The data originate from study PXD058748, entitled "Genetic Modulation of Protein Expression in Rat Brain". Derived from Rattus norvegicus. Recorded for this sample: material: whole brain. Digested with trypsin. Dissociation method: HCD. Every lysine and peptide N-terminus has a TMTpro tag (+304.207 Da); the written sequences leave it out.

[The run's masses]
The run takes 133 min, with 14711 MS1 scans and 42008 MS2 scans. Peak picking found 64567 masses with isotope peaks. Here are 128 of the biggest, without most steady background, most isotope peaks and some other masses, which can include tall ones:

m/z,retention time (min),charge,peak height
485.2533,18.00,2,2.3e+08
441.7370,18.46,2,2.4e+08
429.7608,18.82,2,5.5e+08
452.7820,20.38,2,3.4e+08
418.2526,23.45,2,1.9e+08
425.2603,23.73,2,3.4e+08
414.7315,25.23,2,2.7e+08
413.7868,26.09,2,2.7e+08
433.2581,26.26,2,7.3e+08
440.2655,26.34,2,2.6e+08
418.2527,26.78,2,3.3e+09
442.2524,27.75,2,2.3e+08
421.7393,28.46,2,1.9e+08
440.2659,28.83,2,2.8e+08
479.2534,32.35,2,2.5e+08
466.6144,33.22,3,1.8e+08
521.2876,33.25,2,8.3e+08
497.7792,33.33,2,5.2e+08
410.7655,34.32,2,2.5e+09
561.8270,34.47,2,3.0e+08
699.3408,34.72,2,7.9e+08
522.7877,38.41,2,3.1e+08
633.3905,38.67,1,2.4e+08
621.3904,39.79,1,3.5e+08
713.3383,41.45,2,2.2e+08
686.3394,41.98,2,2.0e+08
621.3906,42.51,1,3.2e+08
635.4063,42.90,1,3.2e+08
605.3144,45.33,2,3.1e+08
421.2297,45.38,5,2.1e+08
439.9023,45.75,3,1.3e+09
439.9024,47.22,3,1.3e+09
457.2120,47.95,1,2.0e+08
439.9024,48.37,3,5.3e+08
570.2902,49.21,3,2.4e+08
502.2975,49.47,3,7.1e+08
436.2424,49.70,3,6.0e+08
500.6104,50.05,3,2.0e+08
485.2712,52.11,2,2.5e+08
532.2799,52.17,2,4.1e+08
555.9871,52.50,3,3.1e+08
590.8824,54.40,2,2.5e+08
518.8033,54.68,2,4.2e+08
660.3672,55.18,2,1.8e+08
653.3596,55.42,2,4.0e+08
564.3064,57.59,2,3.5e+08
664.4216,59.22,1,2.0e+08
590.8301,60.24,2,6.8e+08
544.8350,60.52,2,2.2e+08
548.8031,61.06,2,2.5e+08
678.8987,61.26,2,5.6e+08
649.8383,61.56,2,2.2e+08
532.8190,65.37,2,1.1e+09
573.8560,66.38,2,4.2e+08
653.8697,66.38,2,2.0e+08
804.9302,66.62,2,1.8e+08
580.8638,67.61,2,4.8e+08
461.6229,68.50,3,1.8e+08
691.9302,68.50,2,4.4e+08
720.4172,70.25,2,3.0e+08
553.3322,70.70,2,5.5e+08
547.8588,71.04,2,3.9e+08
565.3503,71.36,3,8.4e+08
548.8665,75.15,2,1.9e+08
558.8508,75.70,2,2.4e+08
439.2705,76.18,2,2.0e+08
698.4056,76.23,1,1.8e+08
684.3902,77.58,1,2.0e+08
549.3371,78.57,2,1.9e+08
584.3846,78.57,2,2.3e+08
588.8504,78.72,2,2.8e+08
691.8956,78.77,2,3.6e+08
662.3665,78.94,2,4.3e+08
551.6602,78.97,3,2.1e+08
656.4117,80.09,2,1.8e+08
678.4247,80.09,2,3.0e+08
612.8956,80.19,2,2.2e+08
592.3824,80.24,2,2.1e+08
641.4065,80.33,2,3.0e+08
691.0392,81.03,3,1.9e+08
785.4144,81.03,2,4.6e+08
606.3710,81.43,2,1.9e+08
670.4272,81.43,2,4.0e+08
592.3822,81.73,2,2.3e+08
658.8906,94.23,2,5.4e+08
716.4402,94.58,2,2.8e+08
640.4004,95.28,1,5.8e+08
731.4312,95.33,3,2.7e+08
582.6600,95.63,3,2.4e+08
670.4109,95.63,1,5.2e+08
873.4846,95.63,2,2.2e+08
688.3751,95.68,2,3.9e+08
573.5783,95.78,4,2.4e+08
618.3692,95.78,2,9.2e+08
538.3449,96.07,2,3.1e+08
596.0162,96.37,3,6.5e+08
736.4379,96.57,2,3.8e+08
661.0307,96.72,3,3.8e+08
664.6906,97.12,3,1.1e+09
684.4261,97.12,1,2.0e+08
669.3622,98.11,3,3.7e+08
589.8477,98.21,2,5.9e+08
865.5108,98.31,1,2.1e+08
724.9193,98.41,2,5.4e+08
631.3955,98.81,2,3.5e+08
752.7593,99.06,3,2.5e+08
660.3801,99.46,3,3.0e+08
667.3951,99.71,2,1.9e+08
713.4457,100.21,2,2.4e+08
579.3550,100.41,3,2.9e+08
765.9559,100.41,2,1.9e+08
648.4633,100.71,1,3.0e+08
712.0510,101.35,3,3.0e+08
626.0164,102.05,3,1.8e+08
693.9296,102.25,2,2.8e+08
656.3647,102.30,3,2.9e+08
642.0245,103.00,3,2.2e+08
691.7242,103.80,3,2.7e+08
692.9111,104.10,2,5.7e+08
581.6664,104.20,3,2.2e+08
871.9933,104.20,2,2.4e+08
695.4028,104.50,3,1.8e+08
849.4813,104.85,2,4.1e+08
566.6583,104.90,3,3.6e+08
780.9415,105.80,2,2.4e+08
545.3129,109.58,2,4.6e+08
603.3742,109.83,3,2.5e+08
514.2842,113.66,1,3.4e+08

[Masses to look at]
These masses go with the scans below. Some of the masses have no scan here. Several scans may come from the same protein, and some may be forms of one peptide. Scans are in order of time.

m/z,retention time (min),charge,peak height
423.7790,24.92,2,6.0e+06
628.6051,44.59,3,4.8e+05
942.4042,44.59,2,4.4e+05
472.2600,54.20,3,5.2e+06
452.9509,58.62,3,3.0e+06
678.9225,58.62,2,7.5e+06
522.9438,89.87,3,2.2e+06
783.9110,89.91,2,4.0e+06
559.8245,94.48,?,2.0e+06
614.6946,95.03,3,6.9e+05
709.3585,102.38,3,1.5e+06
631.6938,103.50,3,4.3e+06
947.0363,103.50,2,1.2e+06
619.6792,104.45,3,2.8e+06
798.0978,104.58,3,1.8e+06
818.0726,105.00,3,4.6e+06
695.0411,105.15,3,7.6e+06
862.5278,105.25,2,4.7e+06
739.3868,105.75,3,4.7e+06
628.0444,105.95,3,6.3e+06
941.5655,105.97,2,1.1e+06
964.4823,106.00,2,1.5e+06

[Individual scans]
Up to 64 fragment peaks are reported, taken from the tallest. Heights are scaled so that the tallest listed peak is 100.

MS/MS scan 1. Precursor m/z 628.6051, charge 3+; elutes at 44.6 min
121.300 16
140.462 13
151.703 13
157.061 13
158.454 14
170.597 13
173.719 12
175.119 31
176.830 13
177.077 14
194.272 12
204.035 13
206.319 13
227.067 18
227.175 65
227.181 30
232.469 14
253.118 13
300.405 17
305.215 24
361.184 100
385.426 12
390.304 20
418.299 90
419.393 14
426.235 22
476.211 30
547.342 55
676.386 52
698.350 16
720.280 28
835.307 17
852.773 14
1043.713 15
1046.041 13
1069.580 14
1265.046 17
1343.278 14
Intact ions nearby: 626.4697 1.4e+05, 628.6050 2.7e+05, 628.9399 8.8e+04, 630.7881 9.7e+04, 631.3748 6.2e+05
Peak annotations: 175.12 y1 | 361.18 y3 | 476.21 y4 | 720.28 y6 | 835.31 y7 | 418.30 b1 | 547.34 b2 | 676.39 b3 | 390.30 a1 | 305.22 tag ion
Candidate: LEEEDEDDEDGER
P(correct): 99%
Source protein: Calpain-2 catalytic subunit (Capn2, Q07009)

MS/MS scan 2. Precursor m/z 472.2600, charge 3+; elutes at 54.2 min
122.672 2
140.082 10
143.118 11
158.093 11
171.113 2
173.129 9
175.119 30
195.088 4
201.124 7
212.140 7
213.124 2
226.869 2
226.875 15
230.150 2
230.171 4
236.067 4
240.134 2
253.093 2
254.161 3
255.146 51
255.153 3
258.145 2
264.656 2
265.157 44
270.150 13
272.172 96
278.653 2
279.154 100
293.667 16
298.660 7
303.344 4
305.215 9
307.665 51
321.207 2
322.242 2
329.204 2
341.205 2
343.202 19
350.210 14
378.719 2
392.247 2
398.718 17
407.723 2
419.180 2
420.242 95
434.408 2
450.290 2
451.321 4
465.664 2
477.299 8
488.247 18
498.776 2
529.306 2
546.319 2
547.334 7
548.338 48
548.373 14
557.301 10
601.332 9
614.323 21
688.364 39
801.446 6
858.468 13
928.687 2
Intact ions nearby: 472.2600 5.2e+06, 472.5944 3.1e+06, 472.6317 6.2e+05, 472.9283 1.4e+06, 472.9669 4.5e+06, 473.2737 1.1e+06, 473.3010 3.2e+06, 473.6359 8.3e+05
Peak annotations: 175.12 y1 | 272.17 y2 | 488.25 y4 | 601.33 y5 | 688.36 y6 | 801.45 y7 | 858.47 y8 | 420.24 b1 | 557.30 b2 | 279.15 b2++ | 614.32 b3 | 307.67 b3++ | 407.72 b5++ | 158.09 y1-NH3 | 254.16 y2-H2O | 255.15 y2-NH3 | 270.15 b2-H2O++ | 298.66 b3-H2O++ | 398.72 b5-H2O++ | 498.78 b7-H2O++ | 392.25 a1 | 529.31 a2 | 143.12 int. GI-CO | 171.11 int. GI | 173.13 int. IS-CO | 195.09 int. HG | 201.12 int. IS | 240.13 int. GIS-H2O | 258.15 int. GIS | 305.22 tag ion
Candidate: DHGISLSEPR
P(correct): 99%
Source protein: Proline-rich coiled-coil 2C (Prrc2c, A0ABK0LXS5)

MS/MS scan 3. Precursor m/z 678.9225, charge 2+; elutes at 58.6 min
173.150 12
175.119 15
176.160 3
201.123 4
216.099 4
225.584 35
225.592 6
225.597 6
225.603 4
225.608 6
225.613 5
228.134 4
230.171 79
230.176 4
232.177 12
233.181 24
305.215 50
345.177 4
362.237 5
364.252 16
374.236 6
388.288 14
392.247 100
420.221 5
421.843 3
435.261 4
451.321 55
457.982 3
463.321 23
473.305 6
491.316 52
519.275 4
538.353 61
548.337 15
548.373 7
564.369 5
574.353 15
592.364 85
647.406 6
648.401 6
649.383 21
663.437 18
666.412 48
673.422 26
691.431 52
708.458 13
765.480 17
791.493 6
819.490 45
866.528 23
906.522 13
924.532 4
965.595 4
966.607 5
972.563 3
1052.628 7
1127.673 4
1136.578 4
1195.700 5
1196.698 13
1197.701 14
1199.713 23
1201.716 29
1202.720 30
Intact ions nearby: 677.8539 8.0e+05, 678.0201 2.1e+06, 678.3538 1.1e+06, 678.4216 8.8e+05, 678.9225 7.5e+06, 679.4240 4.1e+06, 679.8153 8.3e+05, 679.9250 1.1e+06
Peak annotations: 451.32 y1 | 538.35 y2 | 666.41 y3 | 765.48 y4 | 866.53 y5 | 965.60 y6 | 392.25 b1 | 491.32 b2 | 592.36 b3 | 691.43 b4 | 819.49 b5 | 906.52 b6 | 648.40 y3-H2O | 649.38 y3-NH3 | 374.24 y4-H2O++ | 473.31 b2-H2O | 574.35 b3-H2O | 673.42 b4-H2O | 364.25 a1 | 463.32 a2 | 564.37 a3 | 663.44 a4 | 791.49 a5 | 201.12 int. VT | 216.10 int. QS | 228.13 int. VQ | 305.22 tag ion | 966.61 y6 iso1
Candidate: SVTVQSK
P(correct): 99%
Source protein: Small ribosomal subunit protein uS9m (Mrps9, A6INQ7)

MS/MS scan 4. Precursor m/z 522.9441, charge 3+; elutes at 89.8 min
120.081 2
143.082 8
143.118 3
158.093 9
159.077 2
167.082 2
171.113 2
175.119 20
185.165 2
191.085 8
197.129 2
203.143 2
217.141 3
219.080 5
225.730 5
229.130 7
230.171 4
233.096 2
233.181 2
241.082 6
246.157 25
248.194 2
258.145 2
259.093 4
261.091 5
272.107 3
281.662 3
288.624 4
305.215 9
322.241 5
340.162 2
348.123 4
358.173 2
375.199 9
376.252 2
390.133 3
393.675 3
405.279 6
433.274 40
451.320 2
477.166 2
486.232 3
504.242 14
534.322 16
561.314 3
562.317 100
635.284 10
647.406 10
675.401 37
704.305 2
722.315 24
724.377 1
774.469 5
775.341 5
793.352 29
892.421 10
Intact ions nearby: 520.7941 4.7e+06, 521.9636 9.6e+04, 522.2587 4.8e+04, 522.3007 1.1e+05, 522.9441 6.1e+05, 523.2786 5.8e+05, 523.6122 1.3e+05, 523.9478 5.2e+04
Peak annotations: 175.12 y1 | 246.16 y2 | 375.20 y3 | 504.24 y4 | 635.28 y5 | 722.32 y6 | 793.35 y7 | 892.42 y8 | 433.27 b1 | 562.32 b2 | 675.40 b3 | 774.47 b4 | 158.09 y1-NH3 | 229.13 y2-NH3 | 358.17 y3-NH3 | 486.23 y4-H2O | 704.31 y6-H2O | 775.34 y7-H2O | 405.28 a1 | 534.32 a2 | 647.41 a3 | 143.12 int. VA-CO | 159.08 int. AS | 171.11 int. VA | 191.09 int. SM-CO | 219.08 int. SM | 233.10 int. ME-CO | 241.08 int. EE-H2O | 258.15 int. VAS | 259.09 int. EE | 261.09 int. ME | 348.12 int. SME | 390.13 int. MEE | 477.17 int. SMEE | 305.22 tag ion
Candidate: QELVASMEEAR
P(correct): 99%
Source protein: Plectin (Plec, P30427)

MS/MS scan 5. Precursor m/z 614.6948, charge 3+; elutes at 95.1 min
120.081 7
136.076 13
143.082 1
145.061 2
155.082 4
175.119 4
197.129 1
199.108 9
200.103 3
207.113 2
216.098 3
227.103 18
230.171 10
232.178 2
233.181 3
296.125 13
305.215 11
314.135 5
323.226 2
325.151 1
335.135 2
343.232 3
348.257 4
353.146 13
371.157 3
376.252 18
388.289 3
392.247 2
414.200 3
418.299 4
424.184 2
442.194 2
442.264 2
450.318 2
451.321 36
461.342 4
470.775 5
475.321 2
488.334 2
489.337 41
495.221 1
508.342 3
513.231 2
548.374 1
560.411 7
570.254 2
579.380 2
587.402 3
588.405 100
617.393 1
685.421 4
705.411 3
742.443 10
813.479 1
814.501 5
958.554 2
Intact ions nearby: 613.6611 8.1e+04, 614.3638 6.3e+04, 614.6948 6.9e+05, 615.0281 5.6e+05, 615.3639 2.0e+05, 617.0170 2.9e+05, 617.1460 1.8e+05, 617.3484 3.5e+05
Peak annotations: 451.32 y1 | 685.42 y3 | 742.44 y4 | 813.48 y5 | 376.25 b1 | 489.34 b2 | 588.41 b3 | 814.50 b5 | 958.55 b7 | 348.26 a1 | 461.34 a2 | 560.41 a3 | 143.08 int. AA | 145.06 int. SG | 197.13 int. VP | 199.11 int. PE-CO | 200.10 int. GAA | 216.10 int. SGA | 227.10 int. PE | 296.13 int. PES-H2O | 314.14 int. PES | 371.16 int. PESG | 442.19 int. PESGA | 513.23 int. PESGAA | 136.08 imm Y | 305.22 tag ion
Candidate: ALVPESGAAGAYK
P(correct): 99%
Source protein: DNA repair protein XRCC4 (Xrcc4, A0A8I5Y5Z6)

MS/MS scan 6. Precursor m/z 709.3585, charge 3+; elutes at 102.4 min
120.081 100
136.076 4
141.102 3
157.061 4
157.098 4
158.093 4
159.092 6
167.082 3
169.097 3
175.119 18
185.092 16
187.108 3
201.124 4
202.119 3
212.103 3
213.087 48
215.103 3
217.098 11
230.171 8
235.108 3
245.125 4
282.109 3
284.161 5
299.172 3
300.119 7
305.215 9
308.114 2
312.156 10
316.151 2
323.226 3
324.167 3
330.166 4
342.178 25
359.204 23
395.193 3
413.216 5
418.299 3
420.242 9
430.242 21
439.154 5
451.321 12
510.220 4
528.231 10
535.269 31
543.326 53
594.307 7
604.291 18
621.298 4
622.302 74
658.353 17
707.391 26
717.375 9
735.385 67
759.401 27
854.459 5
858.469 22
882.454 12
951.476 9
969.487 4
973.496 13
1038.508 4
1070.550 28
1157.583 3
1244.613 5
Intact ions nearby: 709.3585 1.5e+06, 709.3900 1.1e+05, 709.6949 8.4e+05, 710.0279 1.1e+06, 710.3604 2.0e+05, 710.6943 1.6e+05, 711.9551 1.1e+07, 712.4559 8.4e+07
Peak annotations: 175.12 y1 | 359.20 y3 | 430.24 y4 | 543.33 y5 | 658.35 y6 | 759.40 y7 | 858.47 y8 | 973.50 y9 | 1070.55 y10 | 1157.58 y11 | 1244.61 y12 | 420.24 b1 | 535.27 b2 | 622.30 b3 | 735.39 b4 | 882.45 b5 | 969.49 b6 | 158.09 y1-NH3 | 245.13 y2-NH3 | 342.18 y3-NH3 | 413.22 y4-NH3 | 604.29 b3-H2O | 717.38 b4-H2O | 951.48 b6-H2O | 1038.51 b7-H2O | 594.31 a3 | 707.39 a4 | 854.46 a5 | 141.10 int. AP-CO | 157.10 int. SP-CO | 167.08 int. SP-H2O | 169.10 int. AP | 185.09 int. SP | 187.11 int. DV-CO | 201.12 int. SL | 213.09 int. PD | 215.10 int. DV | 217.10 int. FS-H2O | 235.11 int. FS | 282.11 int. SPD-H2O | 300.12 int. SPD | 312.16 int. PDV | 316.15 int. DSL | 330.17 int. TDI | 528.23 int. PDVTD | 120.08 imm F | 305.22 tag ion
Candidate: DDSLFSSPDVTDIAPSR
P(correct): 99%
Source protein: DNA repair protein XRCC4 (Xrcc4, A0A8I5Y5Z6)

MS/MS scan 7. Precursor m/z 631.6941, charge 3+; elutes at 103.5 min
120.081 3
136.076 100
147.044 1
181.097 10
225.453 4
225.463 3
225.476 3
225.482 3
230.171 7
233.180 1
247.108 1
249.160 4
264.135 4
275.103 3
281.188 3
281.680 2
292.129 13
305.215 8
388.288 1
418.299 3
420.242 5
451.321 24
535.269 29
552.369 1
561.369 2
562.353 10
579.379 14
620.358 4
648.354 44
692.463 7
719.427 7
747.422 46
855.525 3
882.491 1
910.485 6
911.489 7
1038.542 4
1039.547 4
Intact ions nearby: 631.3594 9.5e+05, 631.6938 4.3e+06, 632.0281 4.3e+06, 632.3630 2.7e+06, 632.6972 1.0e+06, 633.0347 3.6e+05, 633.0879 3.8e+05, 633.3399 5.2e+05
Peak annotations: 451.32 y1 | 579.38 y2 | 692.46 y3 | 855.53 y4 | 420.24 b1 | 535.27 b2 | 648.35 b3 | 747.42 b4 | 910.49 b5 | 1038.54 b6 | 561.37 y2-H2O | 562.35 y2-NH3 | 281.68 y2-NH3++ | 620.36 a3 | 719.43 a4 | 882.49 a5 | 264.14 int. YQ-CO | 292.13 int. YQ | 136.08 imm Y | 305.22 tag ion | 911.49 b5 iso1 | 1039.55 b6 iso1
Candidate: DDLVYQYLQK
P(correct): 99%
Source protein: NHL repeat containing 2 (Nhlrc2, A0ABK0M4I3)

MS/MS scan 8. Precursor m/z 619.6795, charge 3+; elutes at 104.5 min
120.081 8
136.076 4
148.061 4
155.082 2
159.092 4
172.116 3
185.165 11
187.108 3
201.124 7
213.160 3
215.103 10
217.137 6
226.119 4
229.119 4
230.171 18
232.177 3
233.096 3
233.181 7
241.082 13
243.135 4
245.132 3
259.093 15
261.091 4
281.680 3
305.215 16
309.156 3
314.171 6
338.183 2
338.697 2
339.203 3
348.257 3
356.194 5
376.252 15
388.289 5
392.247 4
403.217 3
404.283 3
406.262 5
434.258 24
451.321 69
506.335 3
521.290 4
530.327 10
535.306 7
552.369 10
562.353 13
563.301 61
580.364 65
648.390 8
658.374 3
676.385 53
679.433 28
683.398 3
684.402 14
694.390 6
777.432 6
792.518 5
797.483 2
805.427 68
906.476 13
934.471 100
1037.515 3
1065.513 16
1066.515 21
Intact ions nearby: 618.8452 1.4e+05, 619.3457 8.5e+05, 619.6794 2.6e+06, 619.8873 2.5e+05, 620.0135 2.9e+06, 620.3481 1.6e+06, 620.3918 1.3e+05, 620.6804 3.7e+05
Peak annotations: 451.32 y1 | 580.36 y2 | 679.43 y3 | 792.52 y4 | 434.26 b1 | 563.30 b2 | 676.39 b3 | 805.43 b4 | 934.47 b5 | 1065.51 b6 | 562.35 y2-H2O | 281.68 y2-H2O++ | 658.37 b3-H2O | 406.26 a1 | 535.31 a2 | 648.39 a3 | 777.43 a4 | 906.48 a5 | 1037.52 a6 | 185.17 int. LV-CO | 201.12 int. VE-CO | 213.16 int. LV | 217.14 int. ML-CO | 229.12 int. VE | 233.10 int. EM-CO | 241.08 int. EE-H2O | 243.14 int. EL | 245.13 int. ML | 259.09 int. EE | 261.09 int. EM | 305.22 tag ion | 1066.52 b6 iso1
Candidate: EELEEMLVEK
P(correct): 99%
Source protein: Small ribosomal subunit protein uS9m (Mrps9, A6INQ7)

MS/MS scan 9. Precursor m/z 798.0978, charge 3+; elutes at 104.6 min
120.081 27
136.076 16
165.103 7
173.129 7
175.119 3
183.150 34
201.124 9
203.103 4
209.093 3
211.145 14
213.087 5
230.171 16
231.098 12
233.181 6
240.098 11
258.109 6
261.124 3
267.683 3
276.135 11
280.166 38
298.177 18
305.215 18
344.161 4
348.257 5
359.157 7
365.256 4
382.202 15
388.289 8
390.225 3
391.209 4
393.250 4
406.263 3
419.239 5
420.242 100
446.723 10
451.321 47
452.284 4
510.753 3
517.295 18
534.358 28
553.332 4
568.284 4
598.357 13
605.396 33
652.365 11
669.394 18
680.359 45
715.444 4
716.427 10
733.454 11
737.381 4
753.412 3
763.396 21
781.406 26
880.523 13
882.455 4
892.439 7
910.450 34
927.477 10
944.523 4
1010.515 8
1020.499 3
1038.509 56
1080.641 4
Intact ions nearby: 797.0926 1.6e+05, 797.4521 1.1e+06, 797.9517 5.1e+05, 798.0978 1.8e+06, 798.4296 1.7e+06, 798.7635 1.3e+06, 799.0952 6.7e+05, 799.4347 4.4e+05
Peak annotations: 451.32 y1 | 598.36 y2 | 669.39 y3 | 944.52 y5 | 420.24 b1 | 517.30 b2 | 680.36 b3 | 781.41 b4 | 910.45 b5 | 1038.51 b6 | 534.36 y2-CH4SO | 605.40 y3-CH4SO | 733.45 y4-CH4SO | 880.52 y5-CH4SO | 1080.64 y7-CH4SO | 763.40 b4-H2O | 892.44 b5-H2O | 1020.50 b6-H2O | 652.37 a3 | 753.41 a4 | 882.46 a5 | 1010.52 a6 | 173.13 int. IS-CO | 183.15 int. PI-CO | 201.12 int. IS | 203.10 int. TE-CO | 211.15 int. PI | 213.09 int. TE-H2O | 231.10 int. TE | 240.10 int. EQ-H2O | 258.11 int. EQ | 261.12 int. PY | 276.14 int. FQ | 280.17 int. PIS-H2O | 298.18 int. PIS | 359.16 int. TEQ | 120.08 imm F | 136.08 imm Y | 305.22 tag ion
Candidate: DPYTEQPISLFQAM[Oxidation]K
P(correct): 99%
Source protein: Plectin (Plec, P30427)

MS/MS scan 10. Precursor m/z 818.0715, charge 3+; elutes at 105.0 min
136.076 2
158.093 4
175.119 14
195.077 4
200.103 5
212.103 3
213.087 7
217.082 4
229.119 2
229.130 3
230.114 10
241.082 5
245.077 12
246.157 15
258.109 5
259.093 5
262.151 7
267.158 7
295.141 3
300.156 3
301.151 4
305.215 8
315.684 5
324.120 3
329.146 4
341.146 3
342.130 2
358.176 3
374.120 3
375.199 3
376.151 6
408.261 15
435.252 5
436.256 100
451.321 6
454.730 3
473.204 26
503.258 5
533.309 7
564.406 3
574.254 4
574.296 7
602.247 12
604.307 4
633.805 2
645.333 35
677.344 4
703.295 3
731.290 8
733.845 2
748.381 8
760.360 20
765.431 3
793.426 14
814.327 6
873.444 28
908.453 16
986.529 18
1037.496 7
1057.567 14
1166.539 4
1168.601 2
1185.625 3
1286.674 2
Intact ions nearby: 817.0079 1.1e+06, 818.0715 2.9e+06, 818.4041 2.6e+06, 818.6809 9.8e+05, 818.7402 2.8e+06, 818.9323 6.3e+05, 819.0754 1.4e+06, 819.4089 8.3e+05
Peak annotations: 175.12 y1 | 246.16 y2 | 375.20 y3 | 503.26 y4 | 574.30 y5 | 645.33 y6 | 760.36 y7 | 873.44 y8 | 986.53 y9 | 1057.57 y10 | 1185.63 y11 | 1286.67 y12 | 436.26 b1 | 533.31 b2 | 793.43 b4 | 908.45 b5 | 1037.50 b6 | 1166.54 b7 | 158.09 y1-NH3 | 229.13 y2-NH3 | 358.18 y3-NH3 | 1168.60 y11-NH3 | 408.26 a1 | 765.43 a4 | 200.10 int. QA | 212.10 int. TQ-H2O | 217.08 int. DE-CO | 229.12 int. ID | 230.11 int. TQ | 241.08 int. EE-H2O | 245.08 int. DE | 258.11 int. QE | 259.09 int. EE | 300.16 int. IDA | 301.15 int. TQA | 329.15 int. AQE | 374.12 int. DEE | 376.15 int. PYD | 473.20 int. PPYD | 602.25 int. PPYDE | 731.29 int. PPYDEE | 136.08 imm Y | 305.22 tag ion
Candidate: MPPYDEETQAIIDAAQEAR
P(correct): 99%
Source protein: Glucosidase 2 subunit beta (Prkcsh, F7EM53)

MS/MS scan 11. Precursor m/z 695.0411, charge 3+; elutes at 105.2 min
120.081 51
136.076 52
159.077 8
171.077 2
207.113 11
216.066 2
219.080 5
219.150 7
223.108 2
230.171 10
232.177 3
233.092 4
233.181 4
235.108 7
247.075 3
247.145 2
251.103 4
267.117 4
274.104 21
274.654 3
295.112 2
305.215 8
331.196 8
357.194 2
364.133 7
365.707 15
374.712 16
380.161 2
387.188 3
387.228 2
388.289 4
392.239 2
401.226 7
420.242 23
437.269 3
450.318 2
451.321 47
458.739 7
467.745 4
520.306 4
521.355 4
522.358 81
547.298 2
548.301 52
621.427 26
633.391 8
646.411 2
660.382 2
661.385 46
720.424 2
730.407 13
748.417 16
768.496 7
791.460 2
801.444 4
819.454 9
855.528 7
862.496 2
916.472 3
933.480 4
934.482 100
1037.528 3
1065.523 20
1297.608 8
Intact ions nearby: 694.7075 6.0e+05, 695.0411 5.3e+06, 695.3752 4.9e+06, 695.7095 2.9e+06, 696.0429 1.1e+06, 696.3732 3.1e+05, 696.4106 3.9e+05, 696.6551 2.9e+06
Peak annotations: 451.32 y1 | 522.36 y2 | 621.43 y3 | 768.50 y4 | 855.53 y5 | 420.24 b1 | 548.30 b2 | 661.39 b3 | 748.42 b4 | 819.45 b5 | 934.48 b6 | 1065.52 b7 | 730.41 b4-H2O | 801.44 b5-H2O | 916.47 b6-H2O | 1297.61 b9-H2O | 520.31 a2 | 633.39 a3 | 720.42 a4 | 791.46 a5 | 1037.53 a7 | 159.08 int. SA | 207.11 int. SF-CO | 219.08 int. DM-CO | 219.15 int. FV-CO | 223.11 int. YS-CO | 233.09 int. YS-H2O | 235.11 int. SF | 247.08 int. DM | 247.15 int. FV | 251.10 int. YS | 267.12 int. MY-CO | 274.10 int. SAD | 295.11 int. MY | 387.19 int. LSAD | 120.08 imm F | 136.08 imm Y | 305.22 tag ion
Candidate: DQLSADMYSFVAK
P(correct): 99%
Source protein: Rho GTPase-activating protein 44 (Arhgap44, F1LQX4)

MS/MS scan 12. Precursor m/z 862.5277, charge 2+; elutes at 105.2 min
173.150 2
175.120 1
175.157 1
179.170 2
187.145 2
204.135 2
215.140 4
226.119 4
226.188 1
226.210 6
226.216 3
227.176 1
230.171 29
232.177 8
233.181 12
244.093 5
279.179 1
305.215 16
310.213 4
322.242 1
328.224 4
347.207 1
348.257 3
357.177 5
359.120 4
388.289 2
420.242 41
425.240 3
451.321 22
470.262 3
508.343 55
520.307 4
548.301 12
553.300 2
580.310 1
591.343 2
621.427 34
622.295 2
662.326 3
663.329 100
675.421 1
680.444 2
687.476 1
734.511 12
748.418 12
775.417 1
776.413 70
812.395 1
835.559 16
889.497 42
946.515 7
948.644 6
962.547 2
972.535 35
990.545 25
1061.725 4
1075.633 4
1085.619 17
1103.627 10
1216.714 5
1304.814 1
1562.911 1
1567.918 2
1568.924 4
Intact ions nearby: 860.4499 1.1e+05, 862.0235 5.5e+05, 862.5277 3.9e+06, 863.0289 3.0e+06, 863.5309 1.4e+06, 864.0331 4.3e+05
Peak annotations: 451.32 y1 | 508.34 y2 | 621.43 y3 | 734.51 y4 | 835.56 y5 | 948.64 y6 | 1061.73 y7 | 1304.81 y9 | 420.24 b1 | 548.30 b2 | 663.33 b3 | 776.41 b4 | 889.50 b5 | 990.55 b6 | 1103.63 b7 | 1216.71 b8 | 972.54 b6-H2O | 1085.62 b7-H2O | 520.31 a2 | 748.42 a4 | 962.55 a6 | 1075.63 a7 | 187.15 int. IT-CO | 215.14 int. IT | 227.18 int. LI | 244.09 int. QD | 310.21 int. LIT-H2O | 328.22 int. LIT | 357.18 int. QDL | 470.26 int. QDLI | 305.22 tag ion
Candidate: DQDLITIIGK
P(correct): 99%
Source protein: Vigilin (Hdlbp, Q9Z1A6)

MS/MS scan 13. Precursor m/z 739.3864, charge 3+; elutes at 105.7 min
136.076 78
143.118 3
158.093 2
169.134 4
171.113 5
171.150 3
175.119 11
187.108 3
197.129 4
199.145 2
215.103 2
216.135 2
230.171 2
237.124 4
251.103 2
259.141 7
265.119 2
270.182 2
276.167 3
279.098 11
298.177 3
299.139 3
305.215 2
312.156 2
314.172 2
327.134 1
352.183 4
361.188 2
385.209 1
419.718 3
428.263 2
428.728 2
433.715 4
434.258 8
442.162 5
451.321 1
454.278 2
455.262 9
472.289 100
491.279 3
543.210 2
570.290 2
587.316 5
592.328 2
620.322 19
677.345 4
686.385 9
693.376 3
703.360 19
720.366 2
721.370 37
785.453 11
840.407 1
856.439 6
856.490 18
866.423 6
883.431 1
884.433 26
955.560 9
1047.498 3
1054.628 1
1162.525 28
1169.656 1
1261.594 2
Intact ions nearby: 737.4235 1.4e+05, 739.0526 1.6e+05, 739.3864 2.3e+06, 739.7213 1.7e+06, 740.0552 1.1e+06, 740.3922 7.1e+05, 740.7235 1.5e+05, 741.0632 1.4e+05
Peak annotations: 175.12 y1 | 276.17 y2 | 472.29 y4 | 587.32 y5 | 686.39 y6 | 785.45 y7 | 856.49 y8 | 955.56 y9 | 1054.63 y10 | 1169.66 y11 | 434.26 b1 | 491.28 b2 | 620.32 b3 | 721.37 b4 | 884.43 b5 | 1047.50 b6 | 1162.53 b7 | 1261.59 b8 | 158.09 y1-NH3 | 259.14 y2-NH3 | 454.28 y4-H2O | 455.26 y4-NH3 | 570.29 y5-NH3 | 883.43 y16-NH3++ | 703.36 b4-H2O | 866.42 b5-H2O | 592.33 a3 | 693.38 a4 | 856.44 a5 | 143.12 int. VA-CO | 169.13 int. PV-CO | 171.11 int. VA | 171.15 int. VV-CO | 187.11 int. DV-CO | 197.13 int. PV | 199.15 int. VV | 215.10 int. DV | 237.12 int. TY-CO | 251.10 int. YD-CO | 265.12 int. TY | 270.18 int. VVA | 279.10 int. YD | 298.18 int. PVT | 299.14 int. YY-CO | 312.16 int. VDP | 314.17 int. DVV | 327.13 int. YY | 385.21 int. DVVA | 442.16 int. YYD | 543.21 int. TYYD | 136.08 imm Y | 305.22 tag ion
Candidate: EGETYYDVVAVVDPVTR
P(correct): 99%
Source protein: UDP-glucose:glycoprotein glucosyltransferase 1 (Uggt1, Q9JLA3)

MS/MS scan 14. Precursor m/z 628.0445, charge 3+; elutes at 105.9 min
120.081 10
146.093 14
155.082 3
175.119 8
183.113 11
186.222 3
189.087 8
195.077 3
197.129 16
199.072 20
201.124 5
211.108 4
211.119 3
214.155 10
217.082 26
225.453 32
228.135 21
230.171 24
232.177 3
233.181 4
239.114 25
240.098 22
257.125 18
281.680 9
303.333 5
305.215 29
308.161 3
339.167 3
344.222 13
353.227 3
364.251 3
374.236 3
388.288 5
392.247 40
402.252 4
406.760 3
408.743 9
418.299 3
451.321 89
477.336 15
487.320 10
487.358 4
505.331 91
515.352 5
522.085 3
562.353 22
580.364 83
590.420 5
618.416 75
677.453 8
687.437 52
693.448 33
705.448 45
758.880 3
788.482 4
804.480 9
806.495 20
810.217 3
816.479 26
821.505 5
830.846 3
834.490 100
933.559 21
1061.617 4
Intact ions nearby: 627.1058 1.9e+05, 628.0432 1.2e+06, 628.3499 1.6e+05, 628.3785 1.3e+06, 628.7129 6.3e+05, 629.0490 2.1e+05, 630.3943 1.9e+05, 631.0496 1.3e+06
Peak annotations: 451.32 y1 | 580.36 y2 | 693.45 y3 | 821.51 y4 | 392.25 b1 | 505.33 b2 | 618.42 b3 | 705.45 b4 | 834.49 b5 | 933.56 b6 | 1061.62 b7 | 562.35 y2-H2O | 281.68 y2-H2O++ | 804.48 y4-NH3 | 402.25 y4-H2O++ | 487.32 b2-H2O | 687.44 b4-H2O | 816.48 b5-H2O | 364.25 a1 | 477.34 a2 | 590.42 a3 | 677.45 a4 | 806.50 a5 | 183.11 int. LS-H2O | 189.09 int. SE-CO | 199.07 int. SE-H2O | 201.12 int. LS | 217.08 int. SE | 228.14 int. VQ | 257.13 int. QQ | 305.22 tag ion
Candidate: SLLSEVQQLEK
P(correct): 99%
Source protein: DNA repair protein XRCC4 (Xrcc4, A0A8I5Y5Z6)

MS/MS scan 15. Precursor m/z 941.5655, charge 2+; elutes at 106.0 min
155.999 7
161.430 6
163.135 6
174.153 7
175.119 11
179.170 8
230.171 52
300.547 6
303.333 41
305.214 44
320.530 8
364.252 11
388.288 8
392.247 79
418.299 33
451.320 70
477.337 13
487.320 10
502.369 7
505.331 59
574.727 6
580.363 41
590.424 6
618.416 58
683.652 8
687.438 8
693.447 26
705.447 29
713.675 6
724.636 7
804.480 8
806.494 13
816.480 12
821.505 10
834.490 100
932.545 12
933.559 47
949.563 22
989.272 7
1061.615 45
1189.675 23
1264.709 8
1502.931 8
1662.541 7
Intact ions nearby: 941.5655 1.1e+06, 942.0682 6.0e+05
Same neutral mass as scan 14, in a different charge state and at about the same time. The peaks in common include scan 14's b4, b5, b6, b7, y1, y2, y3 and y4.
Peak annotations: 451.32 y1 | 580.36 y2 | 693.45 y3 | 821.51 y4 | 949.56 y5 | 1264.71 y8 | 392.25 b1 | 505.33 b2 | 618.42 b3 | 705.45 b4 | 834.49 b5 | 933.56 b6 | 1061.62 b7 | 1189.68 b8 | 804.48 y4-NH3 | 487.32 b2-H2O | 687.44 b4-H2O | 816.48 b5-H2O | 364.25 a1 | 477.34 a2 | 590.42 a3 | 806.49 a5 | 305.21 tag ion
Candidate: SLLSEVQQLEK
P(correct): 99%
Source protein: DNA repair protein XRCC4 (Xrcc4, A0A8I5Y5Z6)

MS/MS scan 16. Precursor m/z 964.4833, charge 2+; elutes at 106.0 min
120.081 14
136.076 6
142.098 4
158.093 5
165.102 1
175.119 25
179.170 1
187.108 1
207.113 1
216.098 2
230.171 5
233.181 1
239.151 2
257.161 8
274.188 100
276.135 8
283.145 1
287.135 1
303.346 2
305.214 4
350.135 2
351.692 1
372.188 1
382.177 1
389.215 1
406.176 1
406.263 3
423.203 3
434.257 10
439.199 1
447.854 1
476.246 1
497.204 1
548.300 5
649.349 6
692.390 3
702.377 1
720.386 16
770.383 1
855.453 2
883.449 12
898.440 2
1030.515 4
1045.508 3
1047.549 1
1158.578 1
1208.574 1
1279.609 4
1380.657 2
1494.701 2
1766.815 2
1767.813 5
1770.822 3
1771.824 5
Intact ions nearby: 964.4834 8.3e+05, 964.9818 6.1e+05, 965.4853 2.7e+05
Peak annotations: 175.12 y1 | 274.19 y2 | 389.22 y3 | 476.25 y4 | 770.38 y6 | 898.44 y7 | 1045.51 y8 | 1208.57 y9 | 1279.61 y10 | 1380.66 y11 | 1494.70 y12 | 434.26 b1 | 548.30 b2 | 649.35 b3 | 720.39 b4 | 883.45 b5 | 1030.52 b6 | 1158.58 b7 | 158.09 y1-NH3 | 257.16 y2-NH3 | 372.19 y3-NH3 | 702.38 b4-H2O | 406.26 a1 | 692.39 a4 | 855.45 a5 | 216.10 int. NT | 276.14 int. FQ | 287.14 int. NTA | 350.14 int. FSD | 382.18 int. AYF | 423.20 int. FQF | 439.20 int. YFQ | 497.20 int. FFSD | 120.08 imm F | 136.08 imm Y | 305.21 tag ion
Candidate: ENTAYFQFFSDVR
P(correct): 99%
Source protein: Plectin (Plec, P30427)

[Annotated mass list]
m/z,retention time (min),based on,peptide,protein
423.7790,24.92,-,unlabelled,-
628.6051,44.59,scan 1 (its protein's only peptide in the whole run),LEEEDEDDEDGER,Capn2 (rests on one peptide)
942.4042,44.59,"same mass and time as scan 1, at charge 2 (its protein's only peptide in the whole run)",LEEEDEDDEDGER,Capn2 (rests on one peptide)
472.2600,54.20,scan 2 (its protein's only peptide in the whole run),DHGISLSEPR,Prrc2c (rests on one peptide)
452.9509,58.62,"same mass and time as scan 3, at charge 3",SVTVQSK,Mrps9
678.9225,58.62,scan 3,SVTVQSK,Mrps9
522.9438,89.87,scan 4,QELVASMEEAR,Plec
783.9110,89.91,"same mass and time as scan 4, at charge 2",QELVASMEEAR,Plec
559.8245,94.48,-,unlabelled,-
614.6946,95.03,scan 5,ALVPESGAAGAYK,Xrcc4
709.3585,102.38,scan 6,DDSLFSSPDVTDIAPSR,Xrcc4
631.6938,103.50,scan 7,DDLVYQYLQK,Nhlrc2
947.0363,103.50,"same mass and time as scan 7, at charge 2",DDLVYQYLQK,Nhlrc2
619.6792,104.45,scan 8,EELEEMLVEK,Mrps9
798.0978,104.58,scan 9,DPYTEQPISLFQAM[Oxidation]K,Plec
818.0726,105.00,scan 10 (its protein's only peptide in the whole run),MPPYDEETQAIIDAAQEAR,Prkcsh (rests on one peptide)
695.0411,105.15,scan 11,DQLSADMYSFVAK,Arhgap44
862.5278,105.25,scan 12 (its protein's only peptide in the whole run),DQDLITIIGK,Hdlbp (rests on one peptide)
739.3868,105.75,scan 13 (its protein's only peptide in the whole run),EGETYYDVVAVVDPVTR,Uggt1 (rests on one peptide)
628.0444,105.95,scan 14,SLLSEVQQLEK,Xrcc4
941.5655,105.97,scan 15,SLLSEVQQLEK,Xrcc4
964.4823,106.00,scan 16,ENTAYFQFFSDVR,Plec

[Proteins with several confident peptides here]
- Scans 3 and 8: 2 peptides of Small ribosomal subunit protein uS9m (Mrps9, A6INQ7). These scans cover residues 197-206 and 241-247 of its 390 residues.
- Scans 4, 9 and 16: 3 peptides of Plectin (Plec, P30427). These scans cover residues 860-872, 2686-2696 and 3913-3927 of its 4687 residues.
- Scans 5, 6, 14 and 15: 3 peptides of DNA repair protein XRCC4 (Xrcc4, A0A8I5Y5Z6). These scans cover residues 92-104, 212-222 and 264-280 of its 342 residues.